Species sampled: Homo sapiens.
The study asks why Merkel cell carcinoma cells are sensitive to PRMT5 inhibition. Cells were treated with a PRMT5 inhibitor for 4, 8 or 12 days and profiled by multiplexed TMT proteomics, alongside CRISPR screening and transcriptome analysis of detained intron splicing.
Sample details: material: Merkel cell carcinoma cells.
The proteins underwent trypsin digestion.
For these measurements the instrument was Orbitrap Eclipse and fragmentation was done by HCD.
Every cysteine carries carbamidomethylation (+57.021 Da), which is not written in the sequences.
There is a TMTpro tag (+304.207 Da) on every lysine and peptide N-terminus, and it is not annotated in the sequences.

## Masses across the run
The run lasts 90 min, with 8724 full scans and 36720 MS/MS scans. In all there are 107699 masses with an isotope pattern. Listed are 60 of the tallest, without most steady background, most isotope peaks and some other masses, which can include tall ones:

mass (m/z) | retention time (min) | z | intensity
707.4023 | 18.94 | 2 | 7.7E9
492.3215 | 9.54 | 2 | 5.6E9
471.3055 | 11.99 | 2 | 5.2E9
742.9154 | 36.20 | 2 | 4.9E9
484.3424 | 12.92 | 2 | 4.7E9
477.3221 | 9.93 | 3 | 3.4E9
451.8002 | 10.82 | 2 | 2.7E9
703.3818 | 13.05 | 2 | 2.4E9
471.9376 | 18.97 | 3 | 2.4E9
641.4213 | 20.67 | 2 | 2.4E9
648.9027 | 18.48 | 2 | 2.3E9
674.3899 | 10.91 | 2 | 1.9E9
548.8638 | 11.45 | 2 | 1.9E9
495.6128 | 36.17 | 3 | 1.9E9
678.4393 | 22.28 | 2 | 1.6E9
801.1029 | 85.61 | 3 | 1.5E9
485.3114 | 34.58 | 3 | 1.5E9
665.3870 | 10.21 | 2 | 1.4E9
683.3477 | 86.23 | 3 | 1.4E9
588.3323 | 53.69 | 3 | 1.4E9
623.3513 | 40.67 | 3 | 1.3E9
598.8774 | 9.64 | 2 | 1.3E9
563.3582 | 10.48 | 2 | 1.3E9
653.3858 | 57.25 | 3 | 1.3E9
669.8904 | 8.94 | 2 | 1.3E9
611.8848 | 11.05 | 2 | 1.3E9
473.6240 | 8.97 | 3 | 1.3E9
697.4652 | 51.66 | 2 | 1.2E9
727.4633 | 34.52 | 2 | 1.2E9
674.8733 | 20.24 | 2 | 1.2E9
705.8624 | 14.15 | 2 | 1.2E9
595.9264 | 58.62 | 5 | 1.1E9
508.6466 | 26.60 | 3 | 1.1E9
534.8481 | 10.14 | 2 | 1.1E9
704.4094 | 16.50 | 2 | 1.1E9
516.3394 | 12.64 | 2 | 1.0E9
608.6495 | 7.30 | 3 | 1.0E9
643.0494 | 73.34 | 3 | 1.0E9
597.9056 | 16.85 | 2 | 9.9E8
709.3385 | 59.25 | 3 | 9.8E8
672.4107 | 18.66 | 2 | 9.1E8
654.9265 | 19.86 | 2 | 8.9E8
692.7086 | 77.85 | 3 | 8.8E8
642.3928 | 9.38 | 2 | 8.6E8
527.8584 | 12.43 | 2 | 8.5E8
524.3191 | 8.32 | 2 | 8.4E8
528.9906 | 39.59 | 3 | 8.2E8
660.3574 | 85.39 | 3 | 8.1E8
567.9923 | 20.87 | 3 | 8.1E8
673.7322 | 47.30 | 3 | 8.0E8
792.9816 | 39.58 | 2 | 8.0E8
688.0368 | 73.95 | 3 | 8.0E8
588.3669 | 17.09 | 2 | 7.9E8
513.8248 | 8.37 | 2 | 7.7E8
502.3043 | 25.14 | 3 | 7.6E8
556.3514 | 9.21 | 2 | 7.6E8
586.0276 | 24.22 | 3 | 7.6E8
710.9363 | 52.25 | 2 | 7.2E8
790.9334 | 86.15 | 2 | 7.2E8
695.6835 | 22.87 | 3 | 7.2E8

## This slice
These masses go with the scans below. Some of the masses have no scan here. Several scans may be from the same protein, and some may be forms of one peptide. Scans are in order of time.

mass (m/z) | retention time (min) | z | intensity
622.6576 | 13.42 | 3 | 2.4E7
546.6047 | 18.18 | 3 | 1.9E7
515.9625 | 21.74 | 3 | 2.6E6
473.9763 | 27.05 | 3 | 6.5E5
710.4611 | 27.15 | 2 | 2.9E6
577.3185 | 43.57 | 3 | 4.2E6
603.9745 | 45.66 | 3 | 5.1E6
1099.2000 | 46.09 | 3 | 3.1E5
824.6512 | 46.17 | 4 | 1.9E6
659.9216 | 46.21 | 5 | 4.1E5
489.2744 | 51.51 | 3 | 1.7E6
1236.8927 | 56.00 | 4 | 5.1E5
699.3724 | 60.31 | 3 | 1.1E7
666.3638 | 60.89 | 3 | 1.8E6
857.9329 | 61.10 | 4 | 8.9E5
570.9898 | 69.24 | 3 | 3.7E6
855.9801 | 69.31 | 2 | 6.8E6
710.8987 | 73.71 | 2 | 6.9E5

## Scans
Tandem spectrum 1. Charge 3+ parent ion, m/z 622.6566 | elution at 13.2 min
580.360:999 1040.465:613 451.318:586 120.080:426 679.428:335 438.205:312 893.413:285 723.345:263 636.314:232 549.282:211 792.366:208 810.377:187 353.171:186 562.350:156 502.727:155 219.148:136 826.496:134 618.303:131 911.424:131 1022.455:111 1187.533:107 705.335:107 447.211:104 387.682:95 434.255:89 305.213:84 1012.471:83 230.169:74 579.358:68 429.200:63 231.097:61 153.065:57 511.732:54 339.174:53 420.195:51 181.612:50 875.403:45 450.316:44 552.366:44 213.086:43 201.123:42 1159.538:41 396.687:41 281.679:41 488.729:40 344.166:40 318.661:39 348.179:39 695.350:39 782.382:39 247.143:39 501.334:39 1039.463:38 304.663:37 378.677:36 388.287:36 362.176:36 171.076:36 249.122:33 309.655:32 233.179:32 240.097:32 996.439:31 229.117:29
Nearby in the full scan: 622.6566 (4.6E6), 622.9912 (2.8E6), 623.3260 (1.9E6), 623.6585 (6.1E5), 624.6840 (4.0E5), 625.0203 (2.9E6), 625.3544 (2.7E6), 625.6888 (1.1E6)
Matches: {"EDSSSTEFVEK": 0.99}
Annotation: 451.318 -> y1, 580.360 -> y2, 679.428 -> y3, 826.496 -> y4, 434.255 -> b1, 549.282 -> b2, 636.314 -> b3, 723.345 -> b4, 810.377 -> b5, 911.424 -> b6, 1040.465 -> b7, 1187.533 -> b8, 562.350 -> y2-H2O, 281.679 -> y2-H2O^2, 618.303 -> b3-H2O, 705.335 -> b4-H2O, 792.366 -> b5-H2O, 893.413 -> b6-H2O, 1022.455 -> b7-H2O, 695.350 -> a4, 782.382 -> a5, 1012.471 -> a7, 1159.538 -> a8, 201.123 -> int. VE-CO, 213.086 -> int. TE-H2O, 219.148 -> int. FV-CO, 229.117 -> int. VE, 231.097 -> int. TE, 247.143 -> int. FV, 120.080 -> imm. F, 305.213 -> tag ion

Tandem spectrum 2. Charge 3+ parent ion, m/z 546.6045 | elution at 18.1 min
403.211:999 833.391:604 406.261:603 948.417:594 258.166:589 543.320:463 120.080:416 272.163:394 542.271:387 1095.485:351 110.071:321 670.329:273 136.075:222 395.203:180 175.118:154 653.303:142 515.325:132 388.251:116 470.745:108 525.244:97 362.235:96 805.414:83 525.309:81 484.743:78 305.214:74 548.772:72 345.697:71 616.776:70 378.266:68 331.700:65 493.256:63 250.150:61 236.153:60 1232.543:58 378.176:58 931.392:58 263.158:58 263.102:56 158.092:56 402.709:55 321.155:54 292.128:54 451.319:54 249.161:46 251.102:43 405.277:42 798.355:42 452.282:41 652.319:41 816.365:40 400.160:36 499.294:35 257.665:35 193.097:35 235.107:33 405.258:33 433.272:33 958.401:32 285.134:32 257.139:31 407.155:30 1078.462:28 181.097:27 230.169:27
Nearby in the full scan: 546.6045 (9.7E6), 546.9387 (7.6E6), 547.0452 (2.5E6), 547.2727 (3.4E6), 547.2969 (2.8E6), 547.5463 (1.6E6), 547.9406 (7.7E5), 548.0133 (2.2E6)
Matches: {"THFDYQFGYR": 0.99}
Annotation: 175.118 -> y1, 395.203 -> y3, 542.271 -> y4, 670.329 -> y5, 833.391 -> y6, 948.417 -> y7, 1095.485 -> y8, 1232.543 -> y9, 616.776 -> y9^2, 406.261 -> b1, 543.320 -> b2, 272.163 -> b2^2, 345.697 -> b3^2, 805.414 -> b4, 403.211 -> b4^2, 484.743 -> b5^2, 548.772 -> b6^2, 158.092 -> y1-NH3, 321.155 -> y2-NH3, 378.176 -> y3-NH3, 525.244 -> y4-NH3, 653.303 -> y5-NH3, 816.365 -> y6-NH3, 931.392 -> y7-NH3, 1078.462 -> y8-NH3, 525.309 -> b2-H2O, 263.158 -> b2-H2O^2, 378.266 -> a1, 515.325 -> a2, 235.107 -> int. FD-CO, 257.139 -> int. HF-CO, 263.102 -> int. FD, 285.134 -> int. HF, 292.128 -> int. YQ, 400.160 -> int. HFD, 407.155 -> int. DYQ, 110.071 -> imm. H, 120.080 -> imm. F, 136.075 -> imm. Y, 305.214 -> tag ion

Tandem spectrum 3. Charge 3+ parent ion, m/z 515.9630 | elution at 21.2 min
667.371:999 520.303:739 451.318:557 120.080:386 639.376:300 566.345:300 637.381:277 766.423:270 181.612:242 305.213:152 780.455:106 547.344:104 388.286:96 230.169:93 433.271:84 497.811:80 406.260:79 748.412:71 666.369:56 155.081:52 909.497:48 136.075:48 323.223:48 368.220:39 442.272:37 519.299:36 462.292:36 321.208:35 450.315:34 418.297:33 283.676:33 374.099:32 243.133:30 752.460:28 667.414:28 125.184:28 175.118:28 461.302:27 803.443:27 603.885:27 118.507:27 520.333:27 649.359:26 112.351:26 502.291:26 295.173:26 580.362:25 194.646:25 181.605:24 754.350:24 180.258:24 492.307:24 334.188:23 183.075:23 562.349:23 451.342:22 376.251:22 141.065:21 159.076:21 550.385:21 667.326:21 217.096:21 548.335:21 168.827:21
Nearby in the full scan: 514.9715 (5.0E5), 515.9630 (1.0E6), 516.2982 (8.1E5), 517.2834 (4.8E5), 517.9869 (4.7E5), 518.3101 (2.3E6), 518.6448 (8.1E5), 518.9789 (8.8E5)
Matches: {"TNFIEADK": 0.99}
Annotation: 451.318 -> y1, 566.345 -> y2, 283.676 -> y2^2, 637.381 -> y3, 766.423 -> y4, 406.260 -> b1, 520.303 -> b2, 667.371 -> b3, 780.455 -> b4, 909.497 -> b5, 548.335 -> y2-H2O, 748.412 -> y4-H2O, 502.291 -> b2-H2O, 649.359 -> b3-H2O, 492.307 -> a2, 639.376 -> a3, 752.460 -> a4, 243.133 -> int. IE, 120.080 -> imm. F, 305.213 -> tag ion

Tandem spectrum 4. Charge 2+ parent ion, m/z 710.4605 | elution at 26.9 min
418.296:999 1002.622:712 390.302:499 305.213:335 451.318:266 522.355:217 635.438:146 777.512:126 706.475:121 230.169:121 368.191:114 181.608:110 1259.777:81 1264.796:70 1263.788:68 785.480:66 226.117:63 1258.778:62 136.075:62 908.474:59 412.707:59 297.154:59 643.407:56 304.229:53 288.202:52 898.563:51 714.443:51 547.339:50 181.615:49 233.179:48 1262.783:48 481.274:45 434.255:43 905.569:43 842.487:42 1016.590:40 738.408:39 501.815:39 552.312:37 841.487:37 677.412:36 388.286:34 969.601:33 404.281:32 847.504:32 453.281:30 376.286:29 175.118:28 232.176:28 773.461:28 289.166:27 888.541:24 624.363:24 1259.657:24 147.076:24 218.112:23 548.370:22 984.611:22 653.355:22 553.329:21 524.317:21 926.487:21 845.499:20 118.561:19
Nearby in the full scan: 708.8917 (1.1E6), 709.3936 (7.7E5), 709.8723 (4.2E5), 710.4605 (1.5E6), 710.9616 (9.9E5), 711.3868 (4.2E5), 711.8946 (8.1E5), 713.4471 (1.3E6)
Matches: {"IPQAALAK": 0.99}
Annotation: 451.318 -> y1, 522.355 -> y2, 635.438 -> y3, 706.475 -> y4, 777.512 -> y5, 905.569 -> y6, 1002.622 -> y7, 501.815 -> y7^2, 418.296 -> b1, 643.407 -> b3, 714.443 -> b4, 785.480 -> b5, 898.563 -> b6, 969.601 -> b7, 888.541 -> y6-NH3, 390.302 -> a1, 226.117 -> int. PQ, 297.154 -> int. PQA, 368.191 -> int. PQAA, 481.274 -> int. PQAAL, 552.312 -> int. PQAALA, 305.213 -> tag ion

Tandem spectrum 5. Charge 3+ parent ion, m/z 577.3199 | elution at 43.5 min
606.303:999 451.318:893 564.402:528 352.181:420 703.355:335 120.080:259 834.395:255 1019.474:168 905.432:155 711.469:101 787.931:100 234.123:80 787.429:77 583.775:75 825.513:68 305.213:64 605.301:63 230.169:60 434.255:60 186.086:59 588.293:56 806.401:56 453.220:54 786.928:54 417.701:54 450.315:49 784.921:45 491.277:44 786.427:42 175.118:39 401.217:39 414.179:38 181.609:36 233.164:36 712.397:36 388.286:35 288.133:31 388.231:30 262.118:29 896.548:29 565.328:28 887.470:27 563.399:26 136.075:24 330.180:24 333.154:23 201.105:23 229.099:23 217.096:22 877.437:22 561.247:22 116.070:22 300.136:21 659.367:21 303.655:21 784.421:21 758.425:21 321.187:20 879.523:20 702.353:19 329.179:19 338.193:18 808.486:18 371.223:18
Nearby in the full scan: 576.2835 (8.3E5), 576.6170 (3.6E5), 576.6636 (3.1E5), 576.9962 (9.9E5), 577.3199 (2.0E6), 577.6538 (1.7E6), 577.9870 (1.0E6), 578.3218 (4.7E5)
Matches: {"EGDPMANFIK": 0.99}
Annotation: 451.318 -> y1, 564.402 -> y2, 711.469 -> y3, 825.513 -> y4, 896.548 -> y5, 434.255 -> b1, 491.277 -> b2, 606.303 -> b3, 703.355 -> b4, 834.395 -> b5, 905.432 -> b6, 1019.474 -> b7, 808.486 -> y4-NH3, 879.523 -> y5-NH3, 588.293 -> b3-H2O, 806.401 -> a5, 877.437 -> a6, 186.086 -> int. AN, 201.105 -> int. PM-CO, 229.099 -> int. PM, 234.123 -> int. NF-CO, 262.118 -> int. NF, 300.136 -> int. PMA, 333.154 -> int. ANF, 414.179 -> int. PMAN, 561.247 -> int. PMANF, 120.080 -> imm. F, 305.213 -> tag ion

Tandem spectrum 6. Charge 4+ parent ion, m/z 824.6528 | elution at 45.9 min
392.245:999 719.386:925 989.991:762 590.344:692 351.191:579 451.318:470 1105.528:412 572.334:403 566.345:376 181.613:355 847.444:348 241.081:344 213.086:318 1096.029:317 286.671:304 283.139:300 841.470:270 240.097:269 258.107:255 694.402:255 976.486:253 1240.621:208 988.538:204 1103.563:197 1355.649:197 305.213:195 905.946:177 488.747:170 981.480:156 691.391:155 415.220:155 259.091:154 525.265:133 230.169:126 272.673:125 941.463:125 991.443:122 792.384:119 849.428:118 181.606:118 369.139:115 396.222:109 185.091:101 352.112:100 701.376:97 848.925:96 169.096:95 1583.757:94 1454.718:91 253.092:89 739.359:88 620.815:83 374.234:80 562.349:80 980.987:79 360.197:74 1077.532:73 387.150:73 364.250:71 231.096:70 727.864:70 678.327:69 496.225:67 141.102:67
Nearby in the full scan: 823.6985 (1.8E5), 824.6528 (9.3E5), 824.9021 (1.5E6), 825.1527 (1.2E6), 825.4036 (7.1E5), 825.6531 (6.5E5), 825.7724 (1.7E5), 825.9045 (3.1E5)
Matches: {"SPTEQEEPDPANLEVDHDFFQDK": 0.99}
Annotation: 451.318 -> y1, 566.345 -> y2, 694.402 -> y3, 841.470 -> y4, 988.538 -> y5, 1103.563 -> y6, 1240.621 -> y7, 620.815 -> y7^2, 1355.649 -> y8, 678.327 -> y8^2, 1454.718 -> y9, 727.864 -> y9^2, 1583.757 -> y10, 792.384 -> y10^2, 848.925 -> y11^2, 905.946 -> y12^2, 941.463 -> y13^2, 989.991 -> y14^2, 1096.029 -> y16^2, 392.245 -> b1, 590.344 -> b3, 719.386 -> b4, 847.444 -> b5, 976.486 -> b6, 1105.528 -> b7, 980.987 -> y14-H2O^2, 981.480 -> y14-NH3^2, 572.334 -> b3-H2O, 701.376 -> b4-H2O, 364.250 -> a1, 562.349 -> a3, 691.391 -> a4, 1077.532 -> a7, 141.102 -> int. PA-CO, 169.096 -> int. PA, 185.091 -> int. PD-CO, 213.086 -> int. PD, 231.096 -> int. TE, 240.097 -> int. EQ-H2O, 241.081 -> int. EE-H2O, 253.092 -> int. DH, 258.107 -> int. EQ, 259.091 -> int. EE, 283.139 -> int. PAN, 369.139 -> int. EQE-H2O, 387.150 -> int. EQE, 396.222 -> int. PANL, 525.265 -> int. PANLE, 305.213 -> tag ion, 849.428 -> y11^2 M+1

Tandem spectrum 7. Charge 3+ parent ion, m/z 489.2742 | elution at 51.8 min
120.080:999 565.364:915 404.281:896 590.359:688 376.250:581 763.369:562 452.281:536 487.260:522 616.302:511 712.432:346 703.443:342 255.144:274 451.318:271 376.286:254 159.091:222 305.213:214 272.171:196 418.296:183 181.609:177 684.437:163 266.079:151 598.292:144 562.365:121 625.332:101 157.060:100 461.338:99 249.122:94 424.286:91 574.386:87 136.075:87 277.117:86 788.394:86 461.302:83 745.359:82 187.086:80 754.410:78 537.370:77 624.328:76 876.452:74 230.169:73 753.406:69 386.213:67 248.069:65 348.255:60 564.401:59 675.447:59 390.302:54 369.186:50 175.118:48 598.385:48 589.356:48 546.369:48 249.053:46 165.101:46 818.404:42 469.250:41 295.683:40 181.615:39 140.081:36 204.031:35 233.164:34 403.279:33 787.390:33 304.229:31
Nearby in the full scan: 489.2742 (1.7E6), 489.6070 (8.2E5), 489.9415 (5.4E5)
Matches: {"VWLFETNPR": 0.99}
Annotation: 175.118 -> y1, 272.171 -> y2, 386.213 -> y3, 487.260 -> y4, 616.302 -> y5, 763.369 -> y6, 876.452 -> y7, 404.281 -> b1, 590.359 -> b2, 703.443 -> b3, 255.144 -> y2-NH3, 369.186 -> y3-NH3, 469.250 -> y4-H2O, 598.292 -> y5-H2O, 745.359 -> y6-H2O, 376.286 -> a1, 562.365 -> a2, 675.447 -> a3, 249.122 -> int. FE-CO, 277.117 -> int. FE, 120.080 -> imm. F, 159.091 -> imm. W, 305.213 -> tag ion

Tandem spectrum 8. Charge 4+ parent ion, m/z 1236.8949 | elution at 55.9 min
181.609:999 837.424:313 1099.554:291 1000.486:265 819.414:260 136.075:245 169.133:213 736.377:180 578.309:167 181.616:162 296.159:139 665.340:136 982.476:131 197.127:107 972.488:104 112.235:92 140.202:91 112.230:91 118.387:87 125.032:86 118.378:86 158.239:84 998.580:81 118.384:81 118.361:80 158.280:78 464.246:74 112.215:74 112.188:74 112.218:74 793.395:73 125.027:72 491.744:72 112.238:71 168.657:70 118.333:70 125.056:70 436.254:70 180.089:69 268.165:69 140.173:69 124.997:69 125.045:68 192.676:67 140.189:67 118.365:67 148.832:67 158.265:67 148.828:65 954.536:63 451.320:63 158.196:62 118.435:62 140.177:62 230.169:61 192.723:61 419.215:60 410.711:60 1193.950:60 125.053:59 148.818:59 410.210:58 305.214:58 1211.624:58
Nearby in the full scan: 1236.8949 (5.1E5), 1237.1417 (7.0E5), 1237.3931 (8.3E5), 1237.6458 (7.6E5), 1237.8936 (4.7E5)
Matches: {"GSESATYVPVAPPTPAWQPEIKPEPAWHDQDETSSVK": 0.90}
Annotation: 451.320 -> y1, 954.536 -> y6, 578.309 -> b3, 665.340 -> b4, 736.377 -> b5, 837.424 -> b6, 1000.486 -> b7, 1099.554 -> b8, 1211.624 -> b28^3, 819.414 -> b6-H2O, 982.476 -> b7-H2O, 972.488 -> a7, 268.165 -> int. PVA, 296.159 -> int. PPT, 464.246 -> int. PPTPA, 998.580 -> int. PEIKPE, 136.075 -> imm. Y, 305.214 -> tag ion

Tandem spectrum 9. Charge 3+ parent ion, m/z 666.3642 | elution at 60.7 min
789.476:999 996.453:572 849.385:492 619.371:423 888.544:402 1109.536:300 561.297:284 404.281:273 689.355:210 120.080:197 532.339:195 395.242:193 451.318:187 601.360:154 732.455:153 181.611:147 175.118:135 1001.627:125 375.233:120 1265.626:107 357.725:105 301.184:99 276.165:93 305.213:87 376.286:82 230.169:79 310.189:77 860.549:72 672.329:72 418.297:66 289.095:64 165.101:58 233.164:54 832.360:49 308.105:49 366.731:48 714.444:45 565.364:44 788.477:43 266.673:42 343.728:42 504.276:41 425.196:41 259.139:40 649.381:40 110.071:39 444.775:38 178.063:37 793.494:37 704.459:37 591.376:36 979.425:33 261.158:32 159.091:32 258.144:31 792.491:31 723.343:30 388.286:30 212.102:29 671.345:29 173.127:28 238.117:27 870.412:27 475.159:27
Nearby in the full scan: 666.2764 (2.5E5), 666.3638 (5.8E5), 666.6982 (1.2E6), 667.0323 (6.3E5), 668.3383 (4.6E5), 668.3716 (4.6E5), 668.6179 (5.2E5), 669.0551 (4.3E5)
Matches: {"VQSLGVLFCQGEVTR": 0.99}
Annotation: 175.118 -> y1, 276.165 -> y2, 375.233 -> y3, 504.276 -> y4, 561.297 -> y5, 689.355 -> y6, 849.385 -> y7, 425.196 -> y7^2, 996.453 -> y8, 1109.536 -> y9, 1265.626 -> y11, 404.281 -> b1, 532.339 -> b2, 619.371 -> b3, 732.455 -> b4, 789.476 -> b5, 888.544 -> b6, 1001.627 -> b7, 259.139 -> y2-NH3, 671.345 -> y6-H2O, 672.329 -> y6-NH3, 832.360 -> y7-NH3, 979.425 -> y8-NH3, 601.360 -> b3-H2O, 714.444 -> b4-H2O, 376.286 -> a1, 591.376 -> a3, 704.459 -> a4, 860.549 -> a6, 233.164 -> int. LF-CO, 258.144 -> int. SLG, 261.158 -> int. LF, 289.095 -> int. CQ, 308.105 -> int. FC, 475.159 -> int. CQGE, 120.080 -> imm. F, 305.213 -> tag ion

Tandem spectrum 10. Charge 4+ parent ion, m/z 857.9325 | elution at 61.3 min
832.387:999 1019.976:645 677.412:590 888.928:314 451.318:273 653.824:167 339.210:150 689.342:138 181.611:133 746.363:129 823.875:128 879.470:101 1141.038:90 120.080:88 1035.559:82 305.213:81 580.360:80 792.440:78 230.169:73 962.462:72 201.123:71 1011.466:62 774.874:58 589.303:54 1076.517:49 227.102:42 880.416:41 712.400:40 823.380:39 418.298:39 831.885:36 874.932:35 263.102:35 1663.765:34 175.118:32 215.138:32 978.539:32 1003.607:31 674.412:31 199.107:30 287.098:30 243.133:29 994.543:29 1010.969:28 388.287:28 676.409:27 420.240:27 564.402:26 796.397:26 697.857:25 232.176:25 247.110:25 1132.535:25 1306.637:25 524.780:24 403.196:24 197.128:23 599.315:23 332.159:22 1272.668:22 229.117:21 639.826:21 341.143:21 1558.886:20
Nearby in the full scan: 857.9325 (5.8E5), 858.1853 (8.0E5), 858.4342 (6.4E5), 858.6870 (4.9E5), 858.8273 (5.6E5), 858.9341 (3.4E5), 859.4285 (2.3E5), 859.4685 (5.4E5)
Matches: {"SREEIEEEANGDIFDIEIGVSDPEK": 0.99}
Annotation: 451.318 -> y1, 580.360 -> y2, 677.412 -> y3, 339.210 -> y3^2, 792.440 -> y4, 879.470 -> y5, 978.539 -> y6, 1035.559 -> y7, 524.780 -> b6^2, 589.303 -> b7^2, 1306.637 -> b8, 653.824 -> b8^2, 689.342 -> b9^2, 746.363 -> b10^2, 774.874 -> b11^2, 1663.765 -> b12, 832.387 -> b12^2, 888.928 -> b13^2, 962.462 -> b14^2, 1019.976 -> b15^2, 1076.517 -> b16^2, 1141.038 -> b17^2, 823.380 -> b12-H2O^2, 823.875 -> b12-NH3^2, 880.416 -> b13-NH3^2, 1010.969 -> b15-H2O^2, 1011.466 -> b15-NH3^2, 1132.535 -> b17-NH3^2, 199.107 -> int. PE-CO, 201.123 -> int. DI-CO, 215.138 -> int. EI-CO, 227.102 -> int. PE, 229.117 -> int. DI, 243.133 -> int. EI, 263.102 -> int. FD, 287.098 -> int. NGD, 120.080 -> imm. F, 305.213 -> tag ion

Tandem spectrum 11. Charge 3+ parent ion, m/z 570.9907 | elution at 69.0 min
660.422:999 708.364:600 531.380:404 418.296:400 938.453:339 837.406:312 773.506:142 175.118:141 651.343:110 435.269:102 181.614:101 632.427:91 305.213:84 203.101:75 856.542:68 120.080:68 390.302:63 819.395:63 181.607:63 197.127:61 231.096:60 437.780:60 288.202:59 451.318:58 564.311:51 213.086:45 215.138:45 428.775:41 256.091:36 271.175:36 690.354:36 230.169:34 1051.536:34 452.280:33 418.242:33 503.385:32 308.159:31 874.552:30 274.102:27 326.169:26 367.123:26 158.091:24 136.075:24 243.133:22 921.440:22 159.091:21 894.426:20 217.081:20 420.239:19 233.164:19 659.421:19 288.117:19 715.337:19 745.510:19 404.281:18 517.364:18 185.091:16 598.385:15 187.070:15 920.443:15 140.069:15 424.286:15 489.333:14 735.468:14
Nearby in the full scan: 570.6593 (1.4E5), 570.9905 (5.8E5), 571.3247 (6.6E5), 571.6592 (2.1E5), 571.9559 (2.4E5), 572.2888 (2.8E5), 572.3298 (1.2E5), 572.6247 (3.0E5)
Matches: {"LLEITEGSEFLR": 0.99}
Annotation: 175.118 -> y1, 288.202 -> y2, 435.269 -> y3, 564.311 -> y4, 651.343 -> y5, 708.364 -> y6, 837.406 -> y7, 938.453 -> y8, 1051.536 -> y9, 418.296 -> b1, 531.380 -> b2, 660.422 -> b3, 773.506 -> b4, 874.552 -> b5, 158.091 -> y1-NH3, 271.175 -> y2-NH3, 418.242 -> y3-NH3, 690.354 -> y6-H2O, 819.395 -> y7-H2O, 920.443 -> y8-H2O, 856.542 -> b5-H2O, 390.302 -> a1, 503.385 -> a2, 632.427 -> a3, 745.510 -> a4, 187.070 -> int. EG, 197.127 -> int. IT-H2O, 203.101 -> int. TE-CO, 213.086 -> int. TE-H2O, 215.138 -> int. IT, 217.081 -> int. SE, 231.096 -> int. TE, 243.133 -> int. LE, 256.091 -> int. EGS-H2O, 274.102 -> int. EGS, 288.117 -> int. TEG, 120.080 -> imm. F, 305.213 -> tag ion

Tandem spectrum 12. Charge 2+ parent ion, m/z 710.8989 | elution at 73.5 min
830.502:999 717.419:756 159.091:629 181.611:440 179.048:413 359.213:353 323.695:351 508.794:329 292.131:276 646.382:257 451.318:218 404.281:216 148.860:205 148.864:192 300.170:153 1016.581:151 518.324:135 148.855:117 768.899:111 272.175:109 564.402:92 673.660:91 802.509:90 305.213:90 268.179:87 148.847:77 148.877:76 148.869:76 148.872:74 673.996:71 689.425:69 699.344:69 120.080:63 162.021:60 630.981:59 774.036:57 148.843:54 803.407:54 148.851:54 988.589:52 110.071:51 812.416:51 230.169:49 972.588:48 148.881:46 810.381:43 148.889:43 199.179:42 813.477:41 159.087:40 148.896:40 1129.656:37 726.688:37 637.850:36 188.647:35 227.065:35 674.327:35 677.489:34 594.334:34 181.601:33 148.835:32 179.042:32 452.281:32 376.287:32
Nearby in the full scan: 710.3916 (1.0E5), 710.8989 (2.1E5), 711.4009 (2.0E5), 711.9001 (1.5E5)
Matches: {"VNQAIWLLC": 0.99}
Annotation: 179.048 -> y1, 292.131 -> y2, 404.281 -> b1, 518.324 -> b2, 646.382 -> b3, 717.419 -> b4, 830.502 -> b5, 1016.581 -> b6, 1129.656 -> b7, 813.477 -> b5-NH3, 376.287 -> a1, 689.425 -> a4, 802.509 -> a5, 988.589 -> a6, 272.175 -> int. IW-CO, 300.170 -> int. IW, 159.091 -> imm. W, 305.213 -> tag ion

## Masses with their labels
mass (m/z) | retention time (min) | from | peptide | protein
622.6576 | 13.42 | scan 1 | EDSSSTEFVEK | SNX2
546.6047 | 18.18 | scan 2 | THFDYQFGYR | LARP1
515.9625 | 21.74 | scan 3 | TNFIEADK | ARFGEF1
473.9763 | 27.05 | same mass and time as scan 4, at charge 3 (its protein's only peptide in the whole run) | IPQAALAK | PATL1 (rests on one peptide)
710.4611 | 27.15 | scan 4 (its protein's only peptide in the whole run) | IPQAALAK | PATL1 (rests on one peptide)
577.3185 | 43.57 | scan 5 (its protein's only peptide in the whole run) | EGDPMANFIK | BUD13 (rests on one peptide)
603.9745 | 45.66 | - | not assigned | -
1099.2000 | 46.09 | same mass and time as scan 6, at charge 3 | SPTEQEEPDPANLEVDHDFFQDK | FOXRED1
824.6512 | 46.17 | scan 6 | SPTEQEEPDPANLEVDHDFFQDK | FOXRED1
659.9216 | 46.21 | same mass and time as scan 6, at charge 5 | SPTEQEEPDPANLEVDHDFFQDK | FOXRED1
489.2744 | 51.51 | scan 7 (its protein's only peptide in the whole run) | VWLFETNPR | LPCAT3 (rests on one peptide)
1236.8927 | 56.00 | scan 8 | GSESATYVPVAPPTPAWQPEIKPEPAWHDQDETSSVK | LARP1
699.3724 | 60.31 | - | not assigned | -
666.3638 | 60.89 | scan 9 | VQSLGVLFCQGEVTR | FOXRED1
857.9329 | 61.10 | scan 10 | SREEIEEEANGDIFDIEIGVSDPEK | SNX2
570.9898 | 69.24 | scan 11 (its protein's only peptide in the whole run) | LLEITEGSEFLR | ISCA2 (rests on one peptide)
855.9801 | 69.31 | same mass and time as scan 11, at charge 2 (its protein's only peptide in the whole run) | LLEITEGSEFLR | ISCA2 (rests on one peptide)
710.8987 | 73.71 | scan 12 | VNQAIWLLC | RPS5

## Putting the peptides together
- Scans 1 and 10: 2 peptides of Sorting nexin-2 (SNX2, O60749). These scans cover residues 127-151 and 224-234 of its 519 residues.
- Scans 2 and 8: 2 peptides of La-related protein 1 (LARP1, Q6PKG0). These scans cover residues 290-326 and 357-366 of its 1096 residues.
- Scans 6 and 9: 2 peptides of FAD-dependent oxidoreductase domain-containing protein 1 (FOXRED1, Q96CU9). These scans cover residues 231-245 and 364-386 of its 486 residues.